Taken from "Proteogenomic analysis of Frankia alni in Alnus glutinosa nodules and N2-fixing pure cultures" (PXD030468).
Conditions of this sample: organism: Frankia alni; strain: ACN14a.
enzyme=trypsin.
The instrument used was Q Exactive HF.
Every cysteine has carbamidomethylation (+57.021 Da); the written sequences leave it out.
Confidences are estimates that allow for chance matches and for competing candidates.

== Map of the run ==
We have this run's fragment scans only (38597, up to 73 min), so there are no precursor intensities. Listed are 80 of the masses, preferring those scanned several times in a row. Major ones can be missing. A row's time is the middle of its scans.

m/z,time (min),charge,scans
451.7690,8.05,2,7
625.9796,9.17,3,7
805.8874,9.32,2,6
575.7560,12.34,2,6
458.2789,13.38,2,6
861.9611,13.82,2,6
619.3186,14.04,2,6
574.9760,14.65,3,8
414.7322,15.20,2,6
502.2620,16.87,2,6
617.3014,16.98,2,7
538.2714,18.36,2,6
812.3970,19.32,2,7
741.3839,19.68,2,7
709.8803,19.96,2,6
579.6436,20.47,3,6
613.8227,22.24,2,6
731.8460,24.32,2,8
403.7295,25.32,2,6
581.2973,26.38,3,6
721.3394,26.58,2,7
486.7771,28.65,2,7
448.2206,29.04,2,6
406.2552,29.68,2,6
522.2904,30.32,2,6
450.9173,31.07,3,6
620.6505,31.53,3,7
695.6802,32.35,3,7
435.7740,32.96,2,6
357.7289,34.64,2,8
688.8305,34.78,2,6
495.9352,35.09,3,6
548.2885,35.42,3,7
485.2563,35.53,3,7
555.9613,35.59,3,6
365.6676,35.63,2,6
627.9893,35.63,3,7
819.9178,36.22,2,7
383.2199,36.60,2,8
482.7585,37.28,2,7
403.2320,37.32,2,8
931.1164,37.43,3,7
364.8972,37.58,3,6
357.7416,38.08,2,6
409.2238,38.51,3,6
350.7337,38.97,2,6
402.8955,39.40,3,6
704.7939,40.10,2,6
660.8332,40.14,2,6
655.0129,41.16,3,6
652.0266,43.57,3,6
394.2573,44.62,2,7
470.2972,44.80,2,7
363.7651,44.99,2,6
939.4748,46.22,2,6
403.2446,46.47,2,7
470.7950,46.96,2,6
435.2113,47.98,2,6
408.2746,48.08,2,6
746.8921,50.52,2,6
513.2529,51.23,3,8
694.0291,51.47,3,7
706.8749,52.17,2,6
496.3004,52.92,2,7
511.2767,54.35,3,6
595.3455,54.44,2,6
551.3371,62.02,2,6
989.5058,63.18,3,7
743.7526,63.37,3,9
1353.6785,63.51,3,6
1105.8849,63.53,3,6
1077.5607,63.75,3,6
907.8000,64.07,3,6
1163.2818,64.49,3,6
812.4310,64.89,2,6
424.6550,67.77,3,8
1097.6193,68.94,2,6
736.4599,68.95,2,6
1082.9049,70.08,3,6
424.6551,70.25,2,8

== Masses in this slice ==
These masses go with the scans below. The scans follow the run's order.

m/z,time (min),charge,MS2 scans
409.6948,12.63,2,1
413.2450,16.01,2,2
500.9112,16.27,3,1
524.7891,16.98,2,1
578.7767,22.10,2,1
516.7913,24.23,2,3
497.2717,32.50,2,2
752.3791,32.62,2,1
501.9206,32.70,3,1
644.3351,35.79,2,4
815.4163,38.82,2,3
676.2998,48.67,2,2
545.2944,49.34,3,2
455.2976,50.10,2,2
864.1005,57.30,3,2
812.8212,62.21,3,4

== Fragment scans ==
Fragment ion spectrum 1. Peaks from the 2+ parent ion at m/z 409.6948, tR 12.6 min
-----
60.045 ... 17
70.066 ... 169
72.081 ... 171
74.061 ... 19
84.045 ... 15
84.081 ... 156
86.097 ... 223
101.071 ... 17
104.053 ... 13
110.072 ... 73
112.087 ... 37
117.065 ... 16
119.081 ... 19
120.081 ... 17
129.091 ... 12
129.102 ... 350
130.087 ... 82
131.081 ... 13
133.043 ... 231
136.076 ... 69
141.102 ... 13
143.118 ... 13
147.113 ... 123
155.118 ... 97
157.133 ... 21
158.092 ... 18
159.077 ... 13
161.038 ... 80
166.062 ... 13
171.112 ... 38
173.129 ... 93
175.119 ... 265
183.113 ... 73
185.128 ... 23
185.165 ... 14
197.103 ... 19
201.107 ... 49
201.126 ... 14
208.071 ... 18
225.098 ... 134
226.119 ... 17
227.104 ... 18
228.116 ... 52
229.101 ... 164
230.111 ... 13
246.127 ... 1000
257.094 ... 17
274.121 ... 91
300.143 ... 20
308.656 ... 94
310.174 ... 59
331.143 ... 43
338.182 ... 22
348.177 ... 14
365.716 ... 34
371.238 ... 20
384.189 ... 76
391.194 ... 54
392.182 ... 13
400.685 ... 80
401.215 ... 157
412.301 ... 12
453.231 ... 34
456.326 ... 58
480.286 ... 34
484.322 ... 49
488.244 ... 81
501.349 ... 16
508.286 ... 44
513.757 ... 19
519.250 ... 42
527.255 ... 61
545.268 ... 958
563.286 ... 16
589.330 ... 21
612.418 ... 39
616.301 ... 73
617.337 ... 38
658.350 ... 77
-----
Call: not identified

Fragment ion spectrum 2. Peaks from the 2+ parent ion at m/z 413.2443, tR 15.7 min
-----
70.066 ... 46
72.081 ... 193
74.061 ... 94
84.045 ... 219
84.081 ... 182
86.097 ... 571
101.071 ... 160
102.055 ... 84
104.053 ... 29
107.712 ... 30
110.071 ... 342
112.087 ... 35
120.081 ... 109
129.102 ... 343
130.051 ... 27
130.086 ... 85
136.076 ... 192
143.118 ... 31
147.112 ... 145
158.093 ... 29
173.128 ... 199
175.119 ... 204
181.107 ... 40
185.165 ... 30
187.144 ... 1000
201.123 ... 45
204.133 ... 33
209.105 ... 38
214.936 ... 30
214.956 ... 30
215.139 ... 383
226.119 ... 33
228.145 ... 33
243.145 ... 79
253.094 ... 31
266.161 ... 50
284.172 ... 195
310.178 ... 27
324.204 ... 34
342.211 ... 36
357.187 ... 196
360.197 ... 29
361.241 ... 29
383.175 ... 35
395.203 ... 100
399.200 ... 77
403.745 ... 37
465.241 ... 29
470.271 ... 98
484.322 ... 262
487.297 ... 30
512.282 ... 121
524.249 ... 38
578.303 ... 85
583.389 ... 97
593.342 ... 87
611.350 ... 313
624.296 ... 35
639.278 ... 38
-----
Call: TLVIDHK (confidence 90%)
Peak assignments:
| m/z | ion |
|---|---|
| 72.081 | imm. V |
| 74.061 | a_1 |
| 84.081 | imm. K-NH3 |
| 86.097 | imm. L/I |
| 110.071 | imm. H |
| 129.102 | y_1-H2O |
| 130.086 | y_1-NH3 |
| 147.112 | y_1 |
| 187.144 | a_2 |
| 215.139 | b_2 |
| 253.094 | int(DH) |
| 266.161 | y_2-H2O |
| 284.172 | y_2 |
| 399.200 | y_3 |
| 512.282 | y_4 |
| 593.342 | y_5-H2O |
| 611.350 | y_5 |

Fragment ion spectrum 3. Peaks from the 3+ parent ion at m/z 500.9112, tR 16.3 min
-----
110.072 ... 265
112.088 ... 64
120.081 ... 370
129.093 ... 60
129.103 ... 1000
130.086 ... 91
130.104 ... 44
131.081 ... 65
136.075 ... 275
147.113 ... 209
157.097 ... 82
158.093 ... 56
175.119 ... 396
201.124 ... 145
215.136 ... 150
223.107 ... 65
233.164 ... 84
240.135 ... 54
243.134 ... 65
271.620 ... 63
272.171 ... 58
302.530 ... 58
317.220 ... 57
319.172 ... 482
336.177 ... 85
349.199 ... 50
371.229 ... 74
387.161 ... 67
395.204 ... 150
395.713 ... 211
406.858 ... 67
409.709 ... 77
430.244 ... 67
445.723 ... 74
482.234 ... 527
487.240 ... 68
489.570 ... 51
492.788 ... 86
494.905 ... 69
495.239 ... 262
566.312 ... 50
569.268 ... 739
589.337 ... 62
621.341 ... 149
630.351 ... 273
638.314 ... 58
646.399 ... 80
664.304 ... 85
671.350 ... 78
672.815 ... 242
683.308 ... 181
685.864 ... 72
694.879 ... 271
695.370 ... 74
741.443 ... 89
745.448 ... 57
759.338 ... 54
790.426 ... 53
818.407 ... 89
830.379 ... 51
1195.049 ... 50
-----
Call: GVDRKDFNSYGSR (confidence 99%)
Peak assignments:
| m/z | ion |
|---|---|
| 112.088 | imm. R-NH3 |
| 120.081 | imm. F |
| 129.103 | a_2 |
| 130.104 | a_2 isotope |
| 136.075 | imm. Y |
| 157.097 | b_2 |
| 158.093 | y_1-NH3 |
| 175.119 | y_1 |
| 319.172 | y_3 |
| 336.177 | b_6^2+ |
| 409.709 | b_7^2+ |
| 482.234 | y_4 |
| 494.905 | precursor-H2O^3+ |
| 495.239 | precursor-NH3^3+ |
| 569.268 | y_5 |
| 664.304 | y_11-NH3^2+ |
| 671.350 | b_6 |
| 672.815 | y_11^2+ |
| 683.308 | y_6 |
| 818.407 | b_7 |
| 830.379 | y_7 |

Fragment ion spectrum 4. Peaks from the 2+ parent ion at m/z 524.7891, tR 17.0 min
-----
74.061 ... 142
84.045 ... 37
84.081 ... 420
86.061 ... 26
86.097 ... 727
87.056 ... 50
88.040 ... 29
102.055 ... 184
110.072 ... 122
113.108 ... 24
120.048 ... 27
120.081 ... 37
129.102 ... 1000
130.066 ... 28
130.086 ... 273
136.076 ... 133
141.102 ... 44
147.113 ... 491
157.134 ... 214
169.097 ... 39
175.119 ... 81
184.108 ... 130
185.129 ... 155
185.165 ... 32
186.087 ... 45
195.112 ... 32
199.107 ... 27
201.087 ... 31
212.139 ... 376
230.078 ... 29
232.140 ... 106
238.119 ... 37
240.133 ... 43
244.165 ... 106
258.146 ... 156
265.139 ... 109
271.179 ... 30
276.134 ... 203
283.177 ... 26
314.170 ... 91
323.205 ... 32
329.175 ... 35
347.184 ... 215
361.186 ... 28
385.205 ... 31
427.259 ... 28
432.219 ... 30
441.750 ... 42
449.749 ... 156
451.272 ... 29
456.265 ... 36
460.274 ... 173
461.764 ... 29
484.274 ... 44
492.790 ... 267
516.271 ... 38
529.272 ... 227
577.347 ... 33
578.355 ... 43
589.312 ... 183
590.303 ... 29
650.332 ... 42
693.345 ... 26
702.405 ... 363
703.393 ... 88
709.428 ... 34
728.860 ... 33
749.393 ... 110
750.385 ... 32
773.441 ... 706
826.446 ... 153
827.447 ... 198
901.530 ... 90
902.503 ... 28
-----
Call: M[+15.9949]KALEIAEK (confidence 95%)
Peak assignments:
| m/z | ion |
|---|---|
| 84.045 | imm. E-H2O |
| 84.081 | imm. K-NH3 |
| 86.097 | imm. L/I |
| 102.055 | imm. E |
| 120.048 | a_1 |
| 129.102 | y_1-H2O |
| 130.086 | y_1-NH3 |
| 147.113 | y_1 |
| 212.139 | b_2-CH4SO |
| 258.146 | y_2-H2O |
| 276.134 | b_2 |
| 283.177 | b_3-CH4SO |
| 314.170 | int(ALE) |
| 451.272 | y_8^2+ |
| 460.274 | y_4 |
| 492.790 | precursor-CH4SO^2+ |
| 516.271 | precursor-NH3^2+ |
| 589.312 | b_5 |
| 702.405 | y_6 |
| 709.428 | b_7-CH4SO |
| 773.441 | y_7 |
| 901.530 | y_8 |

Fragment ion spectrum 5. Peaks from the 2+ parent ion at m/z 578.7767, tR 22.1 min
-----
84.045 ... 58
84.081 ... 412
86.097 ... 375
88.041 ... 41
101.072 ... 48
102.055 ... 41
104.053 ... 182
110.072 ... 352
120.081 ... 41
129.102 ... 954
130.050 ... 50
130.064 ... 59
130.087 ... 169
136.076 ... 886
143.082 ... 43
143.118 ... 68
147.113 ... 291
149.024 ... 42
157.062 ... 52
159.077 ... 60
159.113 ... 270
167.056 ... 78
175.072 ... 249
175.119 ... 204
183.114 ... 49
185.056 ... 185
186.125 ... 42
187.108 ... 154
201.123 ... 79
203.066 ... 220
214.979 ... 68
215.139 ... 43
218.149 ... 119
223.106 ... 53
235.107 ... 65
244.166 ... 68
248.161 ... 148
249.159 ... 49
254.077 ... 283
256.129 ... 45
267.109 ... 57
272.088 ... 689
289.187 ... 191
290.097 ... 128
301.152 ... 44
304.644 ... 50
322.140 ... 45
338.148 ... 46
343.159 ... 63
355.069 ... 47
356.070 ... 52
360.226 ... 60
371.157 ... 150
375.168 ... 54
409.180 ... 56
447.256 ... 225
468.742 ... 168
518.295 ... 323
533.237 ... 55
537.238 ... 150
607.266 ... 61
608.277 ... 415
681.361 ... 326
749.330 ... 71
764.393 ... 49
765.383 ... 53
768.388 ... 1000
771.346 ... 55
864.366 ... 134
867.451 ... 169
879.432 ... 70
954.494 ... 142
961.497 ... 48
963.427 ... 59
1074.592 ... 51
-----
Call: DSSVSYASAAAK (confidence 99%)
Peak assignments:
| m/z | ion |
|---|---|
| 84.081 | imm. K-NH3 |
| 88.041 | a_1 |
| 129.102 | y_1-H2O |
| 130.087 | y_1-NH3 |
| 136.076 | imm. Y |
| 143.082 | int(AA) |
| 147.113 | y_1 |
| 159.077 | int(AS) |
| 159.113 | int(SV-CO) |
| 175.072 | a_2 |
| 185.056 | b_2-H2O |
| 187.108 | int(SV) |
| 201.123 | y_2-NH3 |
| 203.066 | b_2 |
| 218.149 | y_2 |
| 235.107 | int(YA) |
| 272.088 | b_3-H2O |
| 289.187 | y_3 |
| 290.097 | b_3 |
| 301.152 | int(ASAA) |
| 322.140 | int(SYA) |
| 360.226 | y_4 |
| 371.157 | b_4-H2O |
| 447.256 | y_5 |
| 468.742 | y_10-H2O^2+ |
| 518.295 | y_6 |
| 681.361 | y_7 |
| 768.388 | y_8 |
| 867.451 | y_9 |
| 954.494 | y_10 |

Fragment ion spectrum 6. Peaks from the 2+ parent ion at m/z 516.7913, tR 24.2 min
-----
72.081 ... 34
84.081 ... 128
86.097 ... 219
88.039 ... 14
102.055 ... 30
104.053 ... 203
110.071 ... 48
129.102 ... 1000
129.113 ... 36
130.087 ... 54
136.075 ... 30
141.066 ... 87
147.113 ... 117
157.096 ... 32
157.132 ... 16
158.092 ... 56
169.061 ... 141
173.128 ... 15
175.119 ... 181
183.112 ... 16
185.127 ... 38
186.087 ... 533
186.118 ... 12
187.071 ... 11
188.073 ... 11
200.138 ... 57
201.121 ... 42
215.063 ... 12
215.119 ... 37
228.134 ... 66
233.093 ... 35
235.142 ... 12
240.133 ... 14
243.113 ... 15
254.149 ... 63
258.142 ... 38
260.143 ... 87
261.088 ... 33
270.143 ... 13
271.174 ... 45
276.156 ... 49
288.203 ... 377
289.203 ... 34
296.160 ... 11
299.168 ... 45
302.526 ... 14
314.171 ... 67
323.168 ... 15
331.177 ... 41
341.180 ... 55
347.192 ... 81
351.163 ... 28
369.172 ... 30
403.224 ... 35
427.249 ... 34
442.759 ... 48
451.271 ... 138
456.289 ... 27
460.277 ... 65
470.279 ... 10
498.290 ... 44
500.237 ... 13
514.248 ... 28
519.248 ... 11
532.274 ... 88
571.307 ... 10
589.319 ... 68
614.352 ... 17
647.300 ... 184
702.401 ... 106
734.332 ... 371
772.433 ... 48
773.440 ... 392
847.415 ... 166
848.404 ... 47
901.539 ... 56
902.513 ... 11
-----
Relative to scan 4, this peptide measures about 16.00 Da lighter. Shared peaks include scan 4's y_1, y_4, y_6, y_7, y_8 and y_8^2+. Shifted by that mass: scan 4's b_2 to 260.143.
Call: MKALEIAEK (confidence 99%)
Peak assignments:
| m/z | ion |
|---|---|
| 84.081 | imm. K-NH3 |
| 86.097 | imm. L/I |
| 102.055 | imm. E |
| 104.053 | imm. M |
| 129.102 | y_1-H2O |
| 130.087 | y_1-NH3 |
| 147.113 | y_1 |
| 258.142 | y_2-H2O |
| 260.143 | b_2 |
| 276.156 | y_2 |
| 296.160 | int(ALE-H2O) |
| 314.171 | int(ALE) |
| 331.177 | b_3 |
| 347.192 | y_3 |
| 442.759 | y_8-NH3^2+ |
| 451.271 | y_8^2+ |
| 460.277 | y_4 |
| 571.307 | y_5-H2O |
| 589.319 | y_5 |
| 702.401 | y_6 |
| 773.440 | y_7 |
| 901.539 | y_8 |

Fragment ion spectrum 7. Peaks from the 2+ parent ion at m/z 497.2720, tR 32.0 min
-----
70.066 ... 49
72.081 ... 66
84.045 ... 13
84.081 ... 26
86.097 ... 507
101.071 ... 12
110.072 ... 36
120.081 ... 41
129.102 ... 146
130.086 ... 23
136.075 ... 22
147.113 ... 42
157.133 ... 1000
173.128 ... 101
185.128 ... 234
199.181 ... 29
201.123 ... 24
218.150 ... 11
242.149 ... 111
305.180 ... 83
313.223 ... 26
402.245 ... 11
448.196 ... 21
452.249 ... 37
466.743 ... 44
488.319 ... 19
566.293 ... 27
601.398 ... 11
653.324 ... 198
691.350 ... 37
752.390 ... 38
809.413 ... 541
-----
Call: AIGVSNFSAK (confidence 99%)
Peak assignments:
| m/z | ion |
|---|---|
| 72.081 | imm. V |
| 84.081 | imm. K-NH3 |
| 86.097 | imm. L/I |
| 120.081 | imm. F |
| 129.102 | y_1-H2O |
| 130.086 | y_1-NH3 |
| 147.113 | y_1 |
| 157.133 | a_2 |
| 185.128 | b_2 |
| 201.123 | y_2-NH3 |
| 218.150 | y_2 |
| 242.149 | b_3 |
| 305.180 | y_3 |
| 452.249 | y_4 |
| 566.293 | y_5 |
| 653.324 | y_6 |
| 752.390 | y_7 |
| 809.413 | y_8 |

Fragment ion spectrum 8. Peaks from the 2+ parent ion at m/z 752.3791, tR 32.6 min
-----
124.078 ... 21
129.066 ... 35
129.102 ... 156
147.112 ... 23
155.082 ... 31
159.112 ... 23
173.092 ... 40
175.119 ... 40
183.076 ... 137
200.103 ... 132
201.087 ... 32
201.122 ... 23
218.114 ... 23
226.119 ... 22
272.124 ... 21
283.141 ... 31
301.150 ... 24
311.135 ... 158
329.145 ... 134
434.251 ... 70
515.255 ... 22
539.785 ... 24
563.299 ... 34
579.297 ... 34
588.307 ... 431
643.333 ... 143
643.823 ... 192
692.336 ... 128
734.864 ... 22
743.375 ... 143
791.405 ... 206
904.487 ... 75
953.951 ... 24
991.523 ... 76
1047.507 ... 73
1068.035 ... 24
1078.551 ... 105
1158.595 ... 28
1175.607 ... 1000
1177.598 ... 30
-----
Call: not identified

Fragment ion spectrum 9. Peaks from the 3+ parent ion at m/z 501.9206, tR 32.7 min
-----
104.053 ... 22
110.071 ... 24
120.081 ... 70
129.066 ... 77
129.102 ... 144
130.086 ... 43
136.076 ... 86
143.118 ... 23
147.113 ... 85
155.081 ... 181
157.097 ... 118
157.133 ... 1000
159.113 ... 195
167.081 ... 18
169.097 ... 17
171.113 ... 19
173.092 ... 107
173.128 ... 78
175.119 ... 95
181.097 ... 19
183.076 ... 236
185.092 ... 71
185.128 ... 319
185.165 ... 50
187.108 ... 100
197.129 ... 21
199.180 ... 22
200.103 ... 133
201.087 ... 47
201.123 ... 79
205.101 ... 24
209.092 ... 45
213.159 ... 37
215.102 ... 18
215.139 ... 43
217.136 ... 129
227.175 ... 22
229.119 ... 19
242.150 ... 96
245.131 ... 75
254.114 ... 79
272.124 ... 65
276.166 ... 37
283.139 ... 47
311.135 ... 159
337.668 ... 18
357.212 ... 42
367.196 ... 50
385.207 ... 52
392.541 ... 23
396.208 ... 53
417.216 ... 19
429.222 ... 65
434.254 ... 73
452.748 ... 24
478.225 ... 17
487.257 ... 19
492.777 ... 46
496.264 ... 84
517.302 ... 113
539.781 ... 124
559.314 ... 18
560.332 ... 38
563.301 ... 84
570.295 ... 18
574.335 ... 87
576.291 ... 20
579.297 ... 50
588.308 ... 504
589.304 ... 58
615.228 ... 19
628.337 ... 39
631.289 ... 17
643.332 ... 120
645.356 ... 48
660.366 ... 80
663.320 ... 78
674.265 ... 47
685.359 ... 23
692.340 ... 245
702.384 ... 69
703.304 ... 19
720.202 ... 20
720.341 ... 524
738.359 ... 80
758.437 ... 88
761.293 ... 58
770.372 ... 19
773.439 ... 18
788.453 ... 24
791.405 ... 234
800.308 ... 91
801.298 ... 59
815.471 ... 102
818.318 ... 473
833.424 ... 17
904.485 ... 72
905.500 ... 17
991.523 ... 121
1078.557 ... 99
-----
Call: none found

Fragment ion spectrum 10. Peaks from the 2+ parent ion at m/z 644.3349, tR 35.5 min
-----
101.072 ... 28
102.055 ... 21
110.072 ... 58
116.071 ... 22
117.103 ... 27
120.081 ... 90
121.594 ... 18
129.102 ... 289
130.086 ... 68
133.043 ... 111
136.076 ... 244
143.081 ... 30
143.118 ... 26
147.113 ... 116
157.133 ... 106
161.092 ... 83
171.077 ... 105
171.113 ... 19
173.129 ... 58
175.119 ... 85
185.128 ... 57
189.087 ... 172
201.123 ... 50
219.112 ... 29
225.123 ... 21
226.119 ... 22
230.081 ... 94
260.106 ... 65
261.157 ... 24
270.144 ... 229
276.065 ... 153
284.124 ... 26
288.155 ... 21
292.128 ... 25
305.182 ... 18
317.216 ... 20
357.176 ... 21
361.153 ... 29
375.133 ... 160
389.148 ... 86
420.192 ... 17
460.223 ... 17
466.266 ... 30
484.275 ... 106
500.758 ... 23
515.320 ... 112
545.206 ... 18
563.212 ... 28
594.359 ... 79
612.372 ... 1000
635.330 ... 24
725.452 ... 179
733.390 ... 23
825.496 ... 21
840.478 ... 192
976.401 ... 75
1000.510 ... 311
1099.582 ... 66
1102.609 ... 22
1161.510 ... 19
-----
Call: STVCDIPPTGLK (confidence 99%)
Peak assignments:
| m/z | ion |
|---|---|
| 129.102 | y_1-H2O |
| 130.086 | y_1-NH3 |
| 133.043 | imm. C(cam) |
| 143.118 | int(GL-CO) |
| 147.113 | y_1 |
| 161.092 | a_2 |
| 171.077 | b_2-H2O |
| 171.113 | int(GL) |
| 173.129 | int(TV-CO) |
| 189.087 | b_2 |
| 201.123 | int(TV) |
| 260.106 | int(VC) |
| 270.144 | b_3-H2O |
| 276.065 | int(CD) |
| 288.155 | b_3 |
| 317.216 | y_3 |
| 361.153 | int(TVC) |
| 375.133 | int(VCD) |
| 389.148 | int(CDI) |
| 466.266 | int(PPTGL) |
| 500.758 | y_9^2+ |
| 515.320 | y_5 |
| 545.206 | b_5-H2O |
| 563.212 | b_5 |
| 594.359 | y_6-H2O |
| 612.372 | y_6 |
| 635.330 | precursor-H2O^2+ |
| 725.452 | y_7 |
| 840.478 | y_8 |
| 1000.510 | y_9 |
| 1099.582 | y_10 |

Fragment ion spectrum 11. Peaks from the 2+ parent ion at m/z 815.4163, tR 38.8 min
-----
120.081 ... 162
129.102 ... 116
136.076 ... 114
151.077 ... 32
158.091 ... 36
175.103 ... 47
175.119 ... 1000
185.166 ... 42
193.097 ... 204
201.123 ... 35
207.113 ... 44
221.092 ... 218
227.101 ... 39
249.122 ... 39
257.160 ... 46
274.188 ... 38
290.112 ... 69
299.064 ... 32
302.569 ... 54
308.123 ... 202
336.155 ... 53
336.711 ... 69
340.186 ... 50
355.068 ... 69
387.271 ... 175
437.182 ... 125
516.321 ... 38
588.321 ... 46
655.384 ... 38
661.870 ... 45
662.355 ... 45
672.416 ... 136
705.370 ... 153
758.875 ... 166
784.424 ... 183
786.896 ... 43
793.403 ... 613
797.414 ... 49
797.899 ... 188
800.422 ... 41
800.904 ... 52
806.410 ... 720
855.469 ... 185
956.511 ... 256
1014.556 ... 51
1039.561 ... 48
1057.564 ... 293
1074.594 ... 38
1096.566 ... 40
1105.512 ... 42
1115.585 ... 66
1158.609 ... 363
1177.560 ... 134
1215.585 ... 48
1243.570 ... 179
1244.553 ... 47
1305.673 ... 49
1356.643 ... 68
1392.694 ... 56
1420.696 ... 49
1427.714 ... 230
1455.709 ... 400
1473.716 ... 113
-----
Call: GYSFTTTAEREIVR (confidence 90%)
Peak assignments:
| m/z | ion |
|---|---|
| 120.081 | imm. F |
| 136.076 | imm. Y |
| 158.091 | y_1-NH3 |
| 175.119 | y_1 |
| 193.097 | a_2 |
| 221.092 | b_2 |
| 249.122 | int(FT) |
| 257.160 | y_2-NH3 |
| 274.188 | y_2 |
| 290.112 | b_3-H2O |
| 308.123 | b_3 |
| 336.155 | int(SFT) |
| 387.271 | y_3 |
| 437.182 | b_4-H2O |
| 516.321 | y_4 |
| 588.321 | y_10^2+ |
| 655.384 | y_5-NH3 |
| 672.416 | y_5 |
| 705.370 | y_12^2+ |
| 784.424 | y_6-NH3 |
| 786.896 | y_13^2+ |
| 806.410 | precursor-H2O^2+ |
| 855.469 | y_7-NH3 |
| 956.511 | y_8-NH3 |
| 1057.564 | y_9-NH3 |
| 1074.594 | y_9 |
| 1158.609 | y_10-NH3 |
| 1243.570 | b_11 |
| 1305.673 | y_11-NH3 |
| 1356.643 | b_12 |
| 1392.694 | y_12-NH3 |
| 1427.714 | a_13 |
| 1455.709 | b_13 |

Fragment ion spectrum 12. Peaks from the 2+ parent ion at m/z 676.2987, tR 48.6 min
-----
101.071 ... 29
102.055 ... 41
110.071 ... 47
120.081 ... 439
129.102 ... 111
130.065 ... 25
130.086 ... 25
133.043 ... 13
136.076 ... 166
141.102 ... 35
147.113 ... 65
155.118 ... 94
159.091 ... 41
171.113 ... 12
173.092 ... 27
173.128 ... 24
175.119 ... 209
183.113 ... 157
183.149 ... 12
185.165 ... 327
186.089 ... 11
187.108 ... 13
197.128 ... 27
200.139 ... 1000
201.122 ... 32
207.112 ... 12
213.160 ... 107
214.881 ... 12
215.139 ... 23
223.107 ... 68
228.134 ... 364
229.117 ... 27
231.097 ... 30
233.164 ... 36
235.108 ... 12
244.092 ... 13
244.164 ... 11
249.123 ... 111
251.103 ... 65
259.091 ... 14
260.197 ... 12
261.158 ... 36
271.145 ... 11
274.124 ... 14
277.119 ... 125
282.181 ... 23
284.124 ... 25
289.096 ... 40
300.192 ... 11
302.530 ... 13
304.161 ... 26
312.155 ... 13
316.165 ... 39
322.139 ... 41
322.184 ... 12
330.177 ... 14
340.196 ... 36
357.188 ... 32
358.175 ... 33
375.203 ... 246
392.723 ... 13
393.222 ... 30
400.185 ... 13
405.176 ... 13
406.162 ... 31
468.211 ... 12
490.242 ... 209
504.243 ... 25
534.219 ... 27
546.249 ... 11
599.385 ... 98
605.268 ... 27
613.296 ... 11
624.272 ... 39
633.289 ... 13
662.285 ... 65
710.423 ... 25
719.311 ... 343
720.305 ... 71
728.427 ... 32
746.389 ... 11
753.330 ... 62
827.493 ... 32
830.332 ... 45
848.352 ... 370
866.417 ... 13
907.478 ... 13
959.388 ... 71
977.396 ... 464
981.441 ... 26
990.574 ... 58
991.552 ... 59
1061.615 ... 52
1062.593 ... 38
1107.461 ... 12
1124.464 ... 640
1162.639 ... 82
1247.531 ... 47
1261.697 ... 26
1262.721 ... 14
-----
Call: NLFEEGGDWER (confidence 99%)
Peak assignments:
| m/z | ion |
|---|---|
| 102.055 | imm. E |
| 120.081 | imm. F |
| 159.091 | imm. W |
| 175.119 | y_1 |
| 200.139 | a_2 |
| 228.134 | b_2 |
| 231.097 | int(EE-CO) |
| 233.164 | int(LF-CO) |
| 244.092 | int(EGG) |
| 249.123 | int(FE-CO) |
| 259.091 | int(EE) |
| 261.158 | int(LF) |
| 277.119 | int(FE) |
| 304.161 | y_2 |
| 357.188 | b_3-H2O |
| 358.175 | b_3-NH3 |
| 375.203 | b_3 |
| 406.162 | int(FEE) |
| 490.242 | y_3 |
| 504.243 | b_4 |
| 605.268 | y_4 |
| 633.289 | b_5 |
| 662.285 | y_5 |
| 719.311 | y_6 |
| 848.352 | y_7 |
| 959.388 | y_8-H2O |
| 977.396 | y_8 |
| 1124.464 | y_9 |

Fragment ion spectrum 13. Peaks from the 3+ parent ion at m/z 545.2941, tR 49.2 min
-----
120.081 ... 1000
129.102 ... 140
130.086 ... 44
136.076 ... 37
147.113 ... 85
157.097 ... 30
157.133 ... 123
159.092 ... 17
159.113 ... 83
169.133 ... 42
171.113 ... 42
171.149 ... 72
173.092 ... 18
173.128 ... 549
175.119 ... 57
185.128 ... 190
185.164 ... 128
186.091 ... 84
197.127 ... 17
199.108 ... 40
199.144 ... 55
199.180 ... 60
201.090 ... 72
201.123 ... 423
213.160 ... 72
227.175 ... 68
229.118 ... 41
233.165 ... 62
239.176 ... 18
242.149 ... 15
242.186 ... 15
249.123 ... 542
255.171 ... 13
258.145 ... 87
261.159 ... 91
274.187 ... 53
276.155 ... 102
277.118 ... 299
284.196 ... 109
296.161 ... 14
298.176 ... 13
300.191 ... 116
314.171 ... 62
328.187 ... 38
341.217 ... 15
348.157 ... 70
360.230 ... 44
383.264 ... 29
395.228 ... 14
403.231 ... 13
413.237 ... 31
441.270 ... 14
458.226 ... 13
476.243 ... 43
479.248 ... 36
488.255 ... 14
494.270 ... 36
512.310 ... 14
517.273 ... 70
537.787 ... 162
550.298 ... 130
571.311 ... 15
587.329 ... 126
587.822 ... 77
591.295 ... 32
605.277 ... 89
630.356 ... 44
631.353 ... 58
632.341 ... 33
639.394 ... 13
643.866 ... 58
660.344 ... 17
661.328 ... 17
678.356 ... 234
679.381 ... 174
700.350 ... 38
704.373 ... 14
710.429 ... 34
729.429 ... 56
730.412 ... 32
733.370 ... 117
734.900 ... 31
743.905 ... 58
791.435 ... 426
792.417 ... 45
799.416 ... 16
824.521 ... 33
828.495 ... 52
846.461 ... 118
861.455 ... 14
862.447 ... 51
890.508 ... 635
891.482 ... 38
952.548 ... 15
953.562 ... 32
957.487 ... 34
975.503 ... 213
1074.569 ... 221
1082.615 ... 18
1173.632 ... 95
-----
Call: FDALLVELKEAEQ[+0.9840]K (confidence 99%)
Peak assignments:
| m/z | ion |
|---|---|
| 120.081 | imm. F |
| 129.102 | y_1-H2O |
| 130.086 | y_1-NH3 |
| 147.113 | y_1 |
| 258.145 | y_2-H2O |
| 276.155 | y_2 |
| 413.237 | int(DALL) |
| 458.226 | y_4-H2O |
| 476.243 | y_4 |
| 479.248 | y_8-H2O^2+ |
| 488.255 | y_8^2+ |
| 537.787 | y_9^2+ |
| 571.311 | b_10-NH3^2+ |
| 605.277 | y_5 |
| 733.370 | y_6 |
| 734.900 | y_13-H2O^2+ |
| 743.905 | y_13^2+ |
| 846.461 | y_7 |
| 957.487 | y_8-H2O |
| 975.503 | y_8 |
| 1074.569 | y_9 |

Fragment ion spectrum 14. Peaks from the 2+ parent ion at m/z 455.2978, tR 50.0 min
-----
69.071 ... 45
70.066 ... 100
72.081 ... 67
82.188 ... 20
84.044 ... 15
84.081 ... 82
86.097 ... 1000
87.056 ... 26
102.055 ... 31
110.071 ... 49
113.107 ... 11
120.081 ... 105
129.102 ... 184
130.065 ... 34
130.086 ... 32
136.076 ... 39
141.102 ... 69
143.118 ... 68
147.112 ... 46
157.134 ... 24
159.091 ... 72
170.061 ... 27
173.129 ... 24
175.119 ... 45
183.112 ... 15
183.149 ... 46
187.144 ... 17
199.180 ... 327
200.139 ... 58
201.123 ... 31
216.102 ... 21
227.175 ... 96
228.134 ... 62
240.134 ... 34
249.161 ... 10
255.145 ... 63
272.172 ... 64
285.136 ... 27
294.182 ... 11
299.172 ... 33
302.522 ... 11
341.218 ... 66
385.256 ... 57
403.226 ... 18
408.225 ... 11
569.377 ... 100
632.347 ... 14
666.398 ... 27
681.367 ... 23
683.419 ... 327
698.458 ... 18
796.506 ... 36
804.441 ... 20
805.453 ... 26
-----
Call: LINLALPR (confidence 40%); else ILNLALPR (confidence 40%)
Peak assignments (top candidate):
| m/z | ion |
|---|---|
| 70.066 | imm. P |
| 86.097 | imm. L/I |
| 87.056 | imm. N |
| 175.119 | y_1 |
| 199.180 | a_2 |
| 200.139 | int(IN-CO) |
| 227.175 | b_2 |
| 228.134 | int(IN) |
| 255.145 | y_2-NH3 |
| 272.172 | y_2 |
| 299.172 | int(NLA) |
| 341.218 | b_3 |
| 385.256 | y_3 |
| 569.377 | y_5 |
| 666.398 | y_6-NH3 |
| 683.419 | y_6 |
| 796.506 | y_7 |

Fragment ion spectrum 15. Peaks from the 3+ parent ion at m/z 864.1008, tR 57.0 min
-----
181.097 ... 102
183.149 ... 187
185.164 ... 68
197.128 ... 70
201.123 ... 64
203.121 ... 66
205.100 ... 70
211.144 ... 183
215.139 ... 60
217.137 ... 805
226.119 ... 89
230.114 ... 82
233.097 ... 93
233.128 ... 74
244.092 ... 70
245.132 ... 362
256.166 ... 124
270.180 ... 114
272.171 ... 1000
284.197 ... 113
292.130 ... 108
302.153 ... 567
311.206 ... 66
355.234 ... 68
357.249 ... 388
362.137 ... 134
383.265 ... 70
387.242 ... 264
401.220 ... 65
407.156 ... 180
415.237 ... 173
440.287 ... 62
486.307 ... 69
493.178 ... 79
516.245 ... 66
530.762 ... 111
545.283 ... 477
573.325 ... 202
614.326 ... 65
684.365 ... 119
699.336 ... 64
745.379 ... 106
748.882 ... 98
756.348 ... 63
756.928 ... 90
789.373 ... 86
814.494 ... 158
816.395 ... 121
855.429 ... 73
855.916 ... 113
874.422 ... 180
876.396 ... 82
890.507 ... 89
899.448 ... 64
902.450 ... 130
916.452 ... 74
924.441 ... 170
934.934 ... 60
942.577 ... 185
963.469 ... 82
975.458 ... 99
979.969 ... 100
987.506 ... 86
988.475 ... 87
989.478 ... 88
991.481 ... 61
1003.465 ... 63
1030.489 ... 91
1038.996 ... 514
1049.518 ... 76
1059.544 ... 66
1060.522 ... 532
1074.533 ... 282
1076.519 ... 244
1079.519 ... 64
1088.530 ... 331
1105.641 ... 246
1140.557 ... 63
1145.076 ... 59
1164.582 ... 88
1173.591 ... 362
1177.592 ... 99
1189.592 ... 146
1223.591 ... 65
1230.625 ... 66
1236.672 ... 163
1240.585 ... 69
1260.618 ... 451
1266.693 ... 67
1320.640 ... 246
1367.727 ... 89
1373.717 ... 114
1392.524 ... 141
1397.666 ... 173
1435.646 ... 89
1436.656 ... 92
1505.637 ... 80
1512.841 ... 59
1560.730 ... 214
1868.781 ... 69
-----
Call: MLGLVTQTSVYHWSIEGDSEPVK[+14.0157] (confidence 45%)
Peak assignments:
| m/z | ion |
|---|---|
| 217.137 | a_2 |
| 245.132 | b_2 |
| 270.180 | int(GLV) |
| 284.197 | int(LGL) |
| 302.153 | b_3 |
| 357.249 | y_3 |
| 383.265 | int(LGLV) |
| 387.242 | a_4 |
| 415.237 | b_4 |
| 516.245 | int(WSIE) |
| 573.325 | y_5 |
| 699.336 | y_12^2+ |
| 745.379 | y_7 |
| 874.422 | y_8 |
| 924.441 | y_16^2+ |
| 979.969 | y_17-NH3^2+ |
| 987.506 | y_9 |
| 988.475 | y_17^2+ |
| 1030.489 | y_18-NH3^2+ |
| 1038.996 | y_18^2+ |
| 1074.533 | y_10 |
| 1079.519 | y_19-H2O^2+ |
| 1088.530 | y_19^2+ |
| 1145.076 | y_20^2+ |
| 1164.582 | y_21-H2O^2+ |
| 1173.591 | y_21^2+ |
| 1260.618 | y_11 |
| 1397.666 | y_12 |
| 1560.730 | y_13 |

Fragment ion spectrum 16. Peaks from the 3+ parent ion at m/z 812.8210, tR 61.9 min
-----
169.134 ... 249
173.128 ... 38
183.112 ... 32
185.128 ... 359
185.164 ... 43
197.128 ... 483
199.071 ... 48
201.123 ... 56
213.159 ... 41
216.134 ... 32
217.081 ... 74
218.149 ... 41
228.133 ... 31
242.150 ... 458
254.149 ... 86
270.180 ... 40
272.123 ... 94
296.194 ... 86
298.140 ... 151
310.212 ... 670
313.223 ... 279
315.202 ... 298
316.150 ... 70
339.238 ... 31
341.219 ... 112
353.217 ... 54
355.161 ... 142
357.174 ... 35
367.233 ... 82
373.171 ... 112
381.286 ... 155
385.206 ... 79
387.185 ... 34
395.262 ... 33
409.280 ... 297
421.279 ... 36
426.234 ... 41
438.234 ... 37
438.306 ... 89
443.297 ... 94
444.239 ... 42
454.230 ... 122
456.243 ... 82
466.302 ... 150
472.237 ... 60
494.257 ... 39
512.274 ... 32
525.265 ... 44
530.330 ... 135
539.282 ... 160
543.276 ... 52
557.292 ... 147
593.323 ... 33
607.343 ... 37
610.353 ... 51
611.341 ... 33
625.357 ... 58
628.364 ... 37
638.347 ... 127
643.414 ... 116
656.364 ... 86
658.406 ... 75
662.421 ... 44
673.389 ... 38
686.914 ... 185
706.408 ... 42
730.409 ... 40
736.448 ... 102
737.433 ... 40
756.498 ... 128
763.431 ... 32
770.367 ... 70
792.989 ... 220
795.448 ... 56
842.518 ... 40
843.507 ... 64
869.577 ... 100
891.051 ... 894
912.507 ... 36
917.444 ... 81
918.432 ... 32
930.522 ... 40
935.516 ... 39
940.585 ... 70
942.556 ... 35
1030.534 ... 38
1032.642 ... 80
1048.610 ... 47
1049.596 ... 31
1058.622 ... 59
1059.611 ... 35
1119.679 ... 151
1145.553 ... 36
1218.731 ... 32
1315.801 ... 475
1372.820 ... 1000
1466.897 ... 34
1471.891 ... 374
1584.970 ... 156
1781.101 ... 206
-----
Call: ALGVDTVPVLVGPVSYLLLSKPAK (confidence 99%)
Peak assignments:
| m/z | ion |
|---|---|
| 169.134 | int(VP-CO) |
| 185.128 | b_2 |
| 185.164 | int(VL-CO) |
| 197.128 | int(VP) |
| 199.071 | int(DT-H2O) |
| 201.123 | y_2-NH3 |
| 213.159 | int(VL) |
| 216.134 | int(SK) |
| 217.081 | int(DT) |
| 218.149 | y_2 |
| 242.150 | b_3 |
| 254.149 | int(VGP) |
| 270.180 | int(LGV) |
| 272.123 | int(GVD) |
| 296.194 | int(VPV) |
| 298.140 | int(VDT-H2O) |
| 310.212 | int(PVL) |
| 313.223 | a_4 |
| 315.202 | y_3 |
| 316.150 | int(VDT) |
| 341.219 | b_4 |
| 353.217 | int(VGPV) |
| 367.233 | int(LVGP) |
| 373.171 | int(GVDT) |
| 385.206 | int(LGVD) |
| 409.280 | int(VPVL) |
| 438.234 | b_5-H2O |
| 443.297 | y_4 |
| 456.243 | b_5 |
| 466.302 | int(PVLVG) |
| 530.330 | y_5 |
| 539.282 | b_6-H2O |
| 557.292 | b_6 |
| 628.364 | a_7 |
| 638.347 | b_7-H2O |
| 643.414 | y_6 |
| 656.364 | b_7 |
| 658.406 | y_12^2+ |
| 673.389 | int(PVSYLL) |
| 686.914 | y_13^2+ |
| 736.448 | y_14^2+ |
| 756.498 | y_7 |
| 792.989 | y_15^2+ |
| 842.518 | y_16^2+ |
| 869.577 | y_8 |
| 891.051 | y_17^2+ |
| 940.585 | y_18^2+ |
| 1032.642 | y_9 |
| 1119.679 | y_10 |
| 1218.731 | precursor^2+ |
| 1315.801 | y_12 |
| 1372.820 | y_13 |
| 1471.891 | y_14 |
| 1584.970 | y_15 |
| 1781.101 | y_17 |

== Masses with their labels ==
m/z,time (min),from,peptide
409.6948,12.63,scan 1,unlabelled
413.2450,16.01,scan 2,TLVIDHK
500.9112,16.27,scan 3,GVDRKDFNSYGSR
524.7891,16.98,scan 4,M[+15.9949]KALEIAEK
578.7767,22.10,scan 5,DSSVSYASAAAK
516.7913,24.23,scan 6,MKALEIAEK
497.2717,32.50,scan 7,AIGVSNFSAK
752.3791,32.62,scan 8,unlabelled
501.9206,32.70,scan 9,unlabelled
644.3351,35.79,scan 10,STVCDIPPTGLK
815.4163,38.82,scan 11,GYSFTTTAEREIVR
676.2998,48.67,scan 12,NLFEEGGDWER
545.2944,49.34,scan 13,FDALLVELKEAEQ[+0.9840]K
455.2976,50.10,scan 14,LINLALPR (only a guess)
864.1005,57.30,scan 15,MLGLVTQTSVYHWSIEGDSEPVK[+14.0157] (only a guess)
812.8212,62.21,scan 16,ALGVDTVPVLVGPVSYLLLSKPAK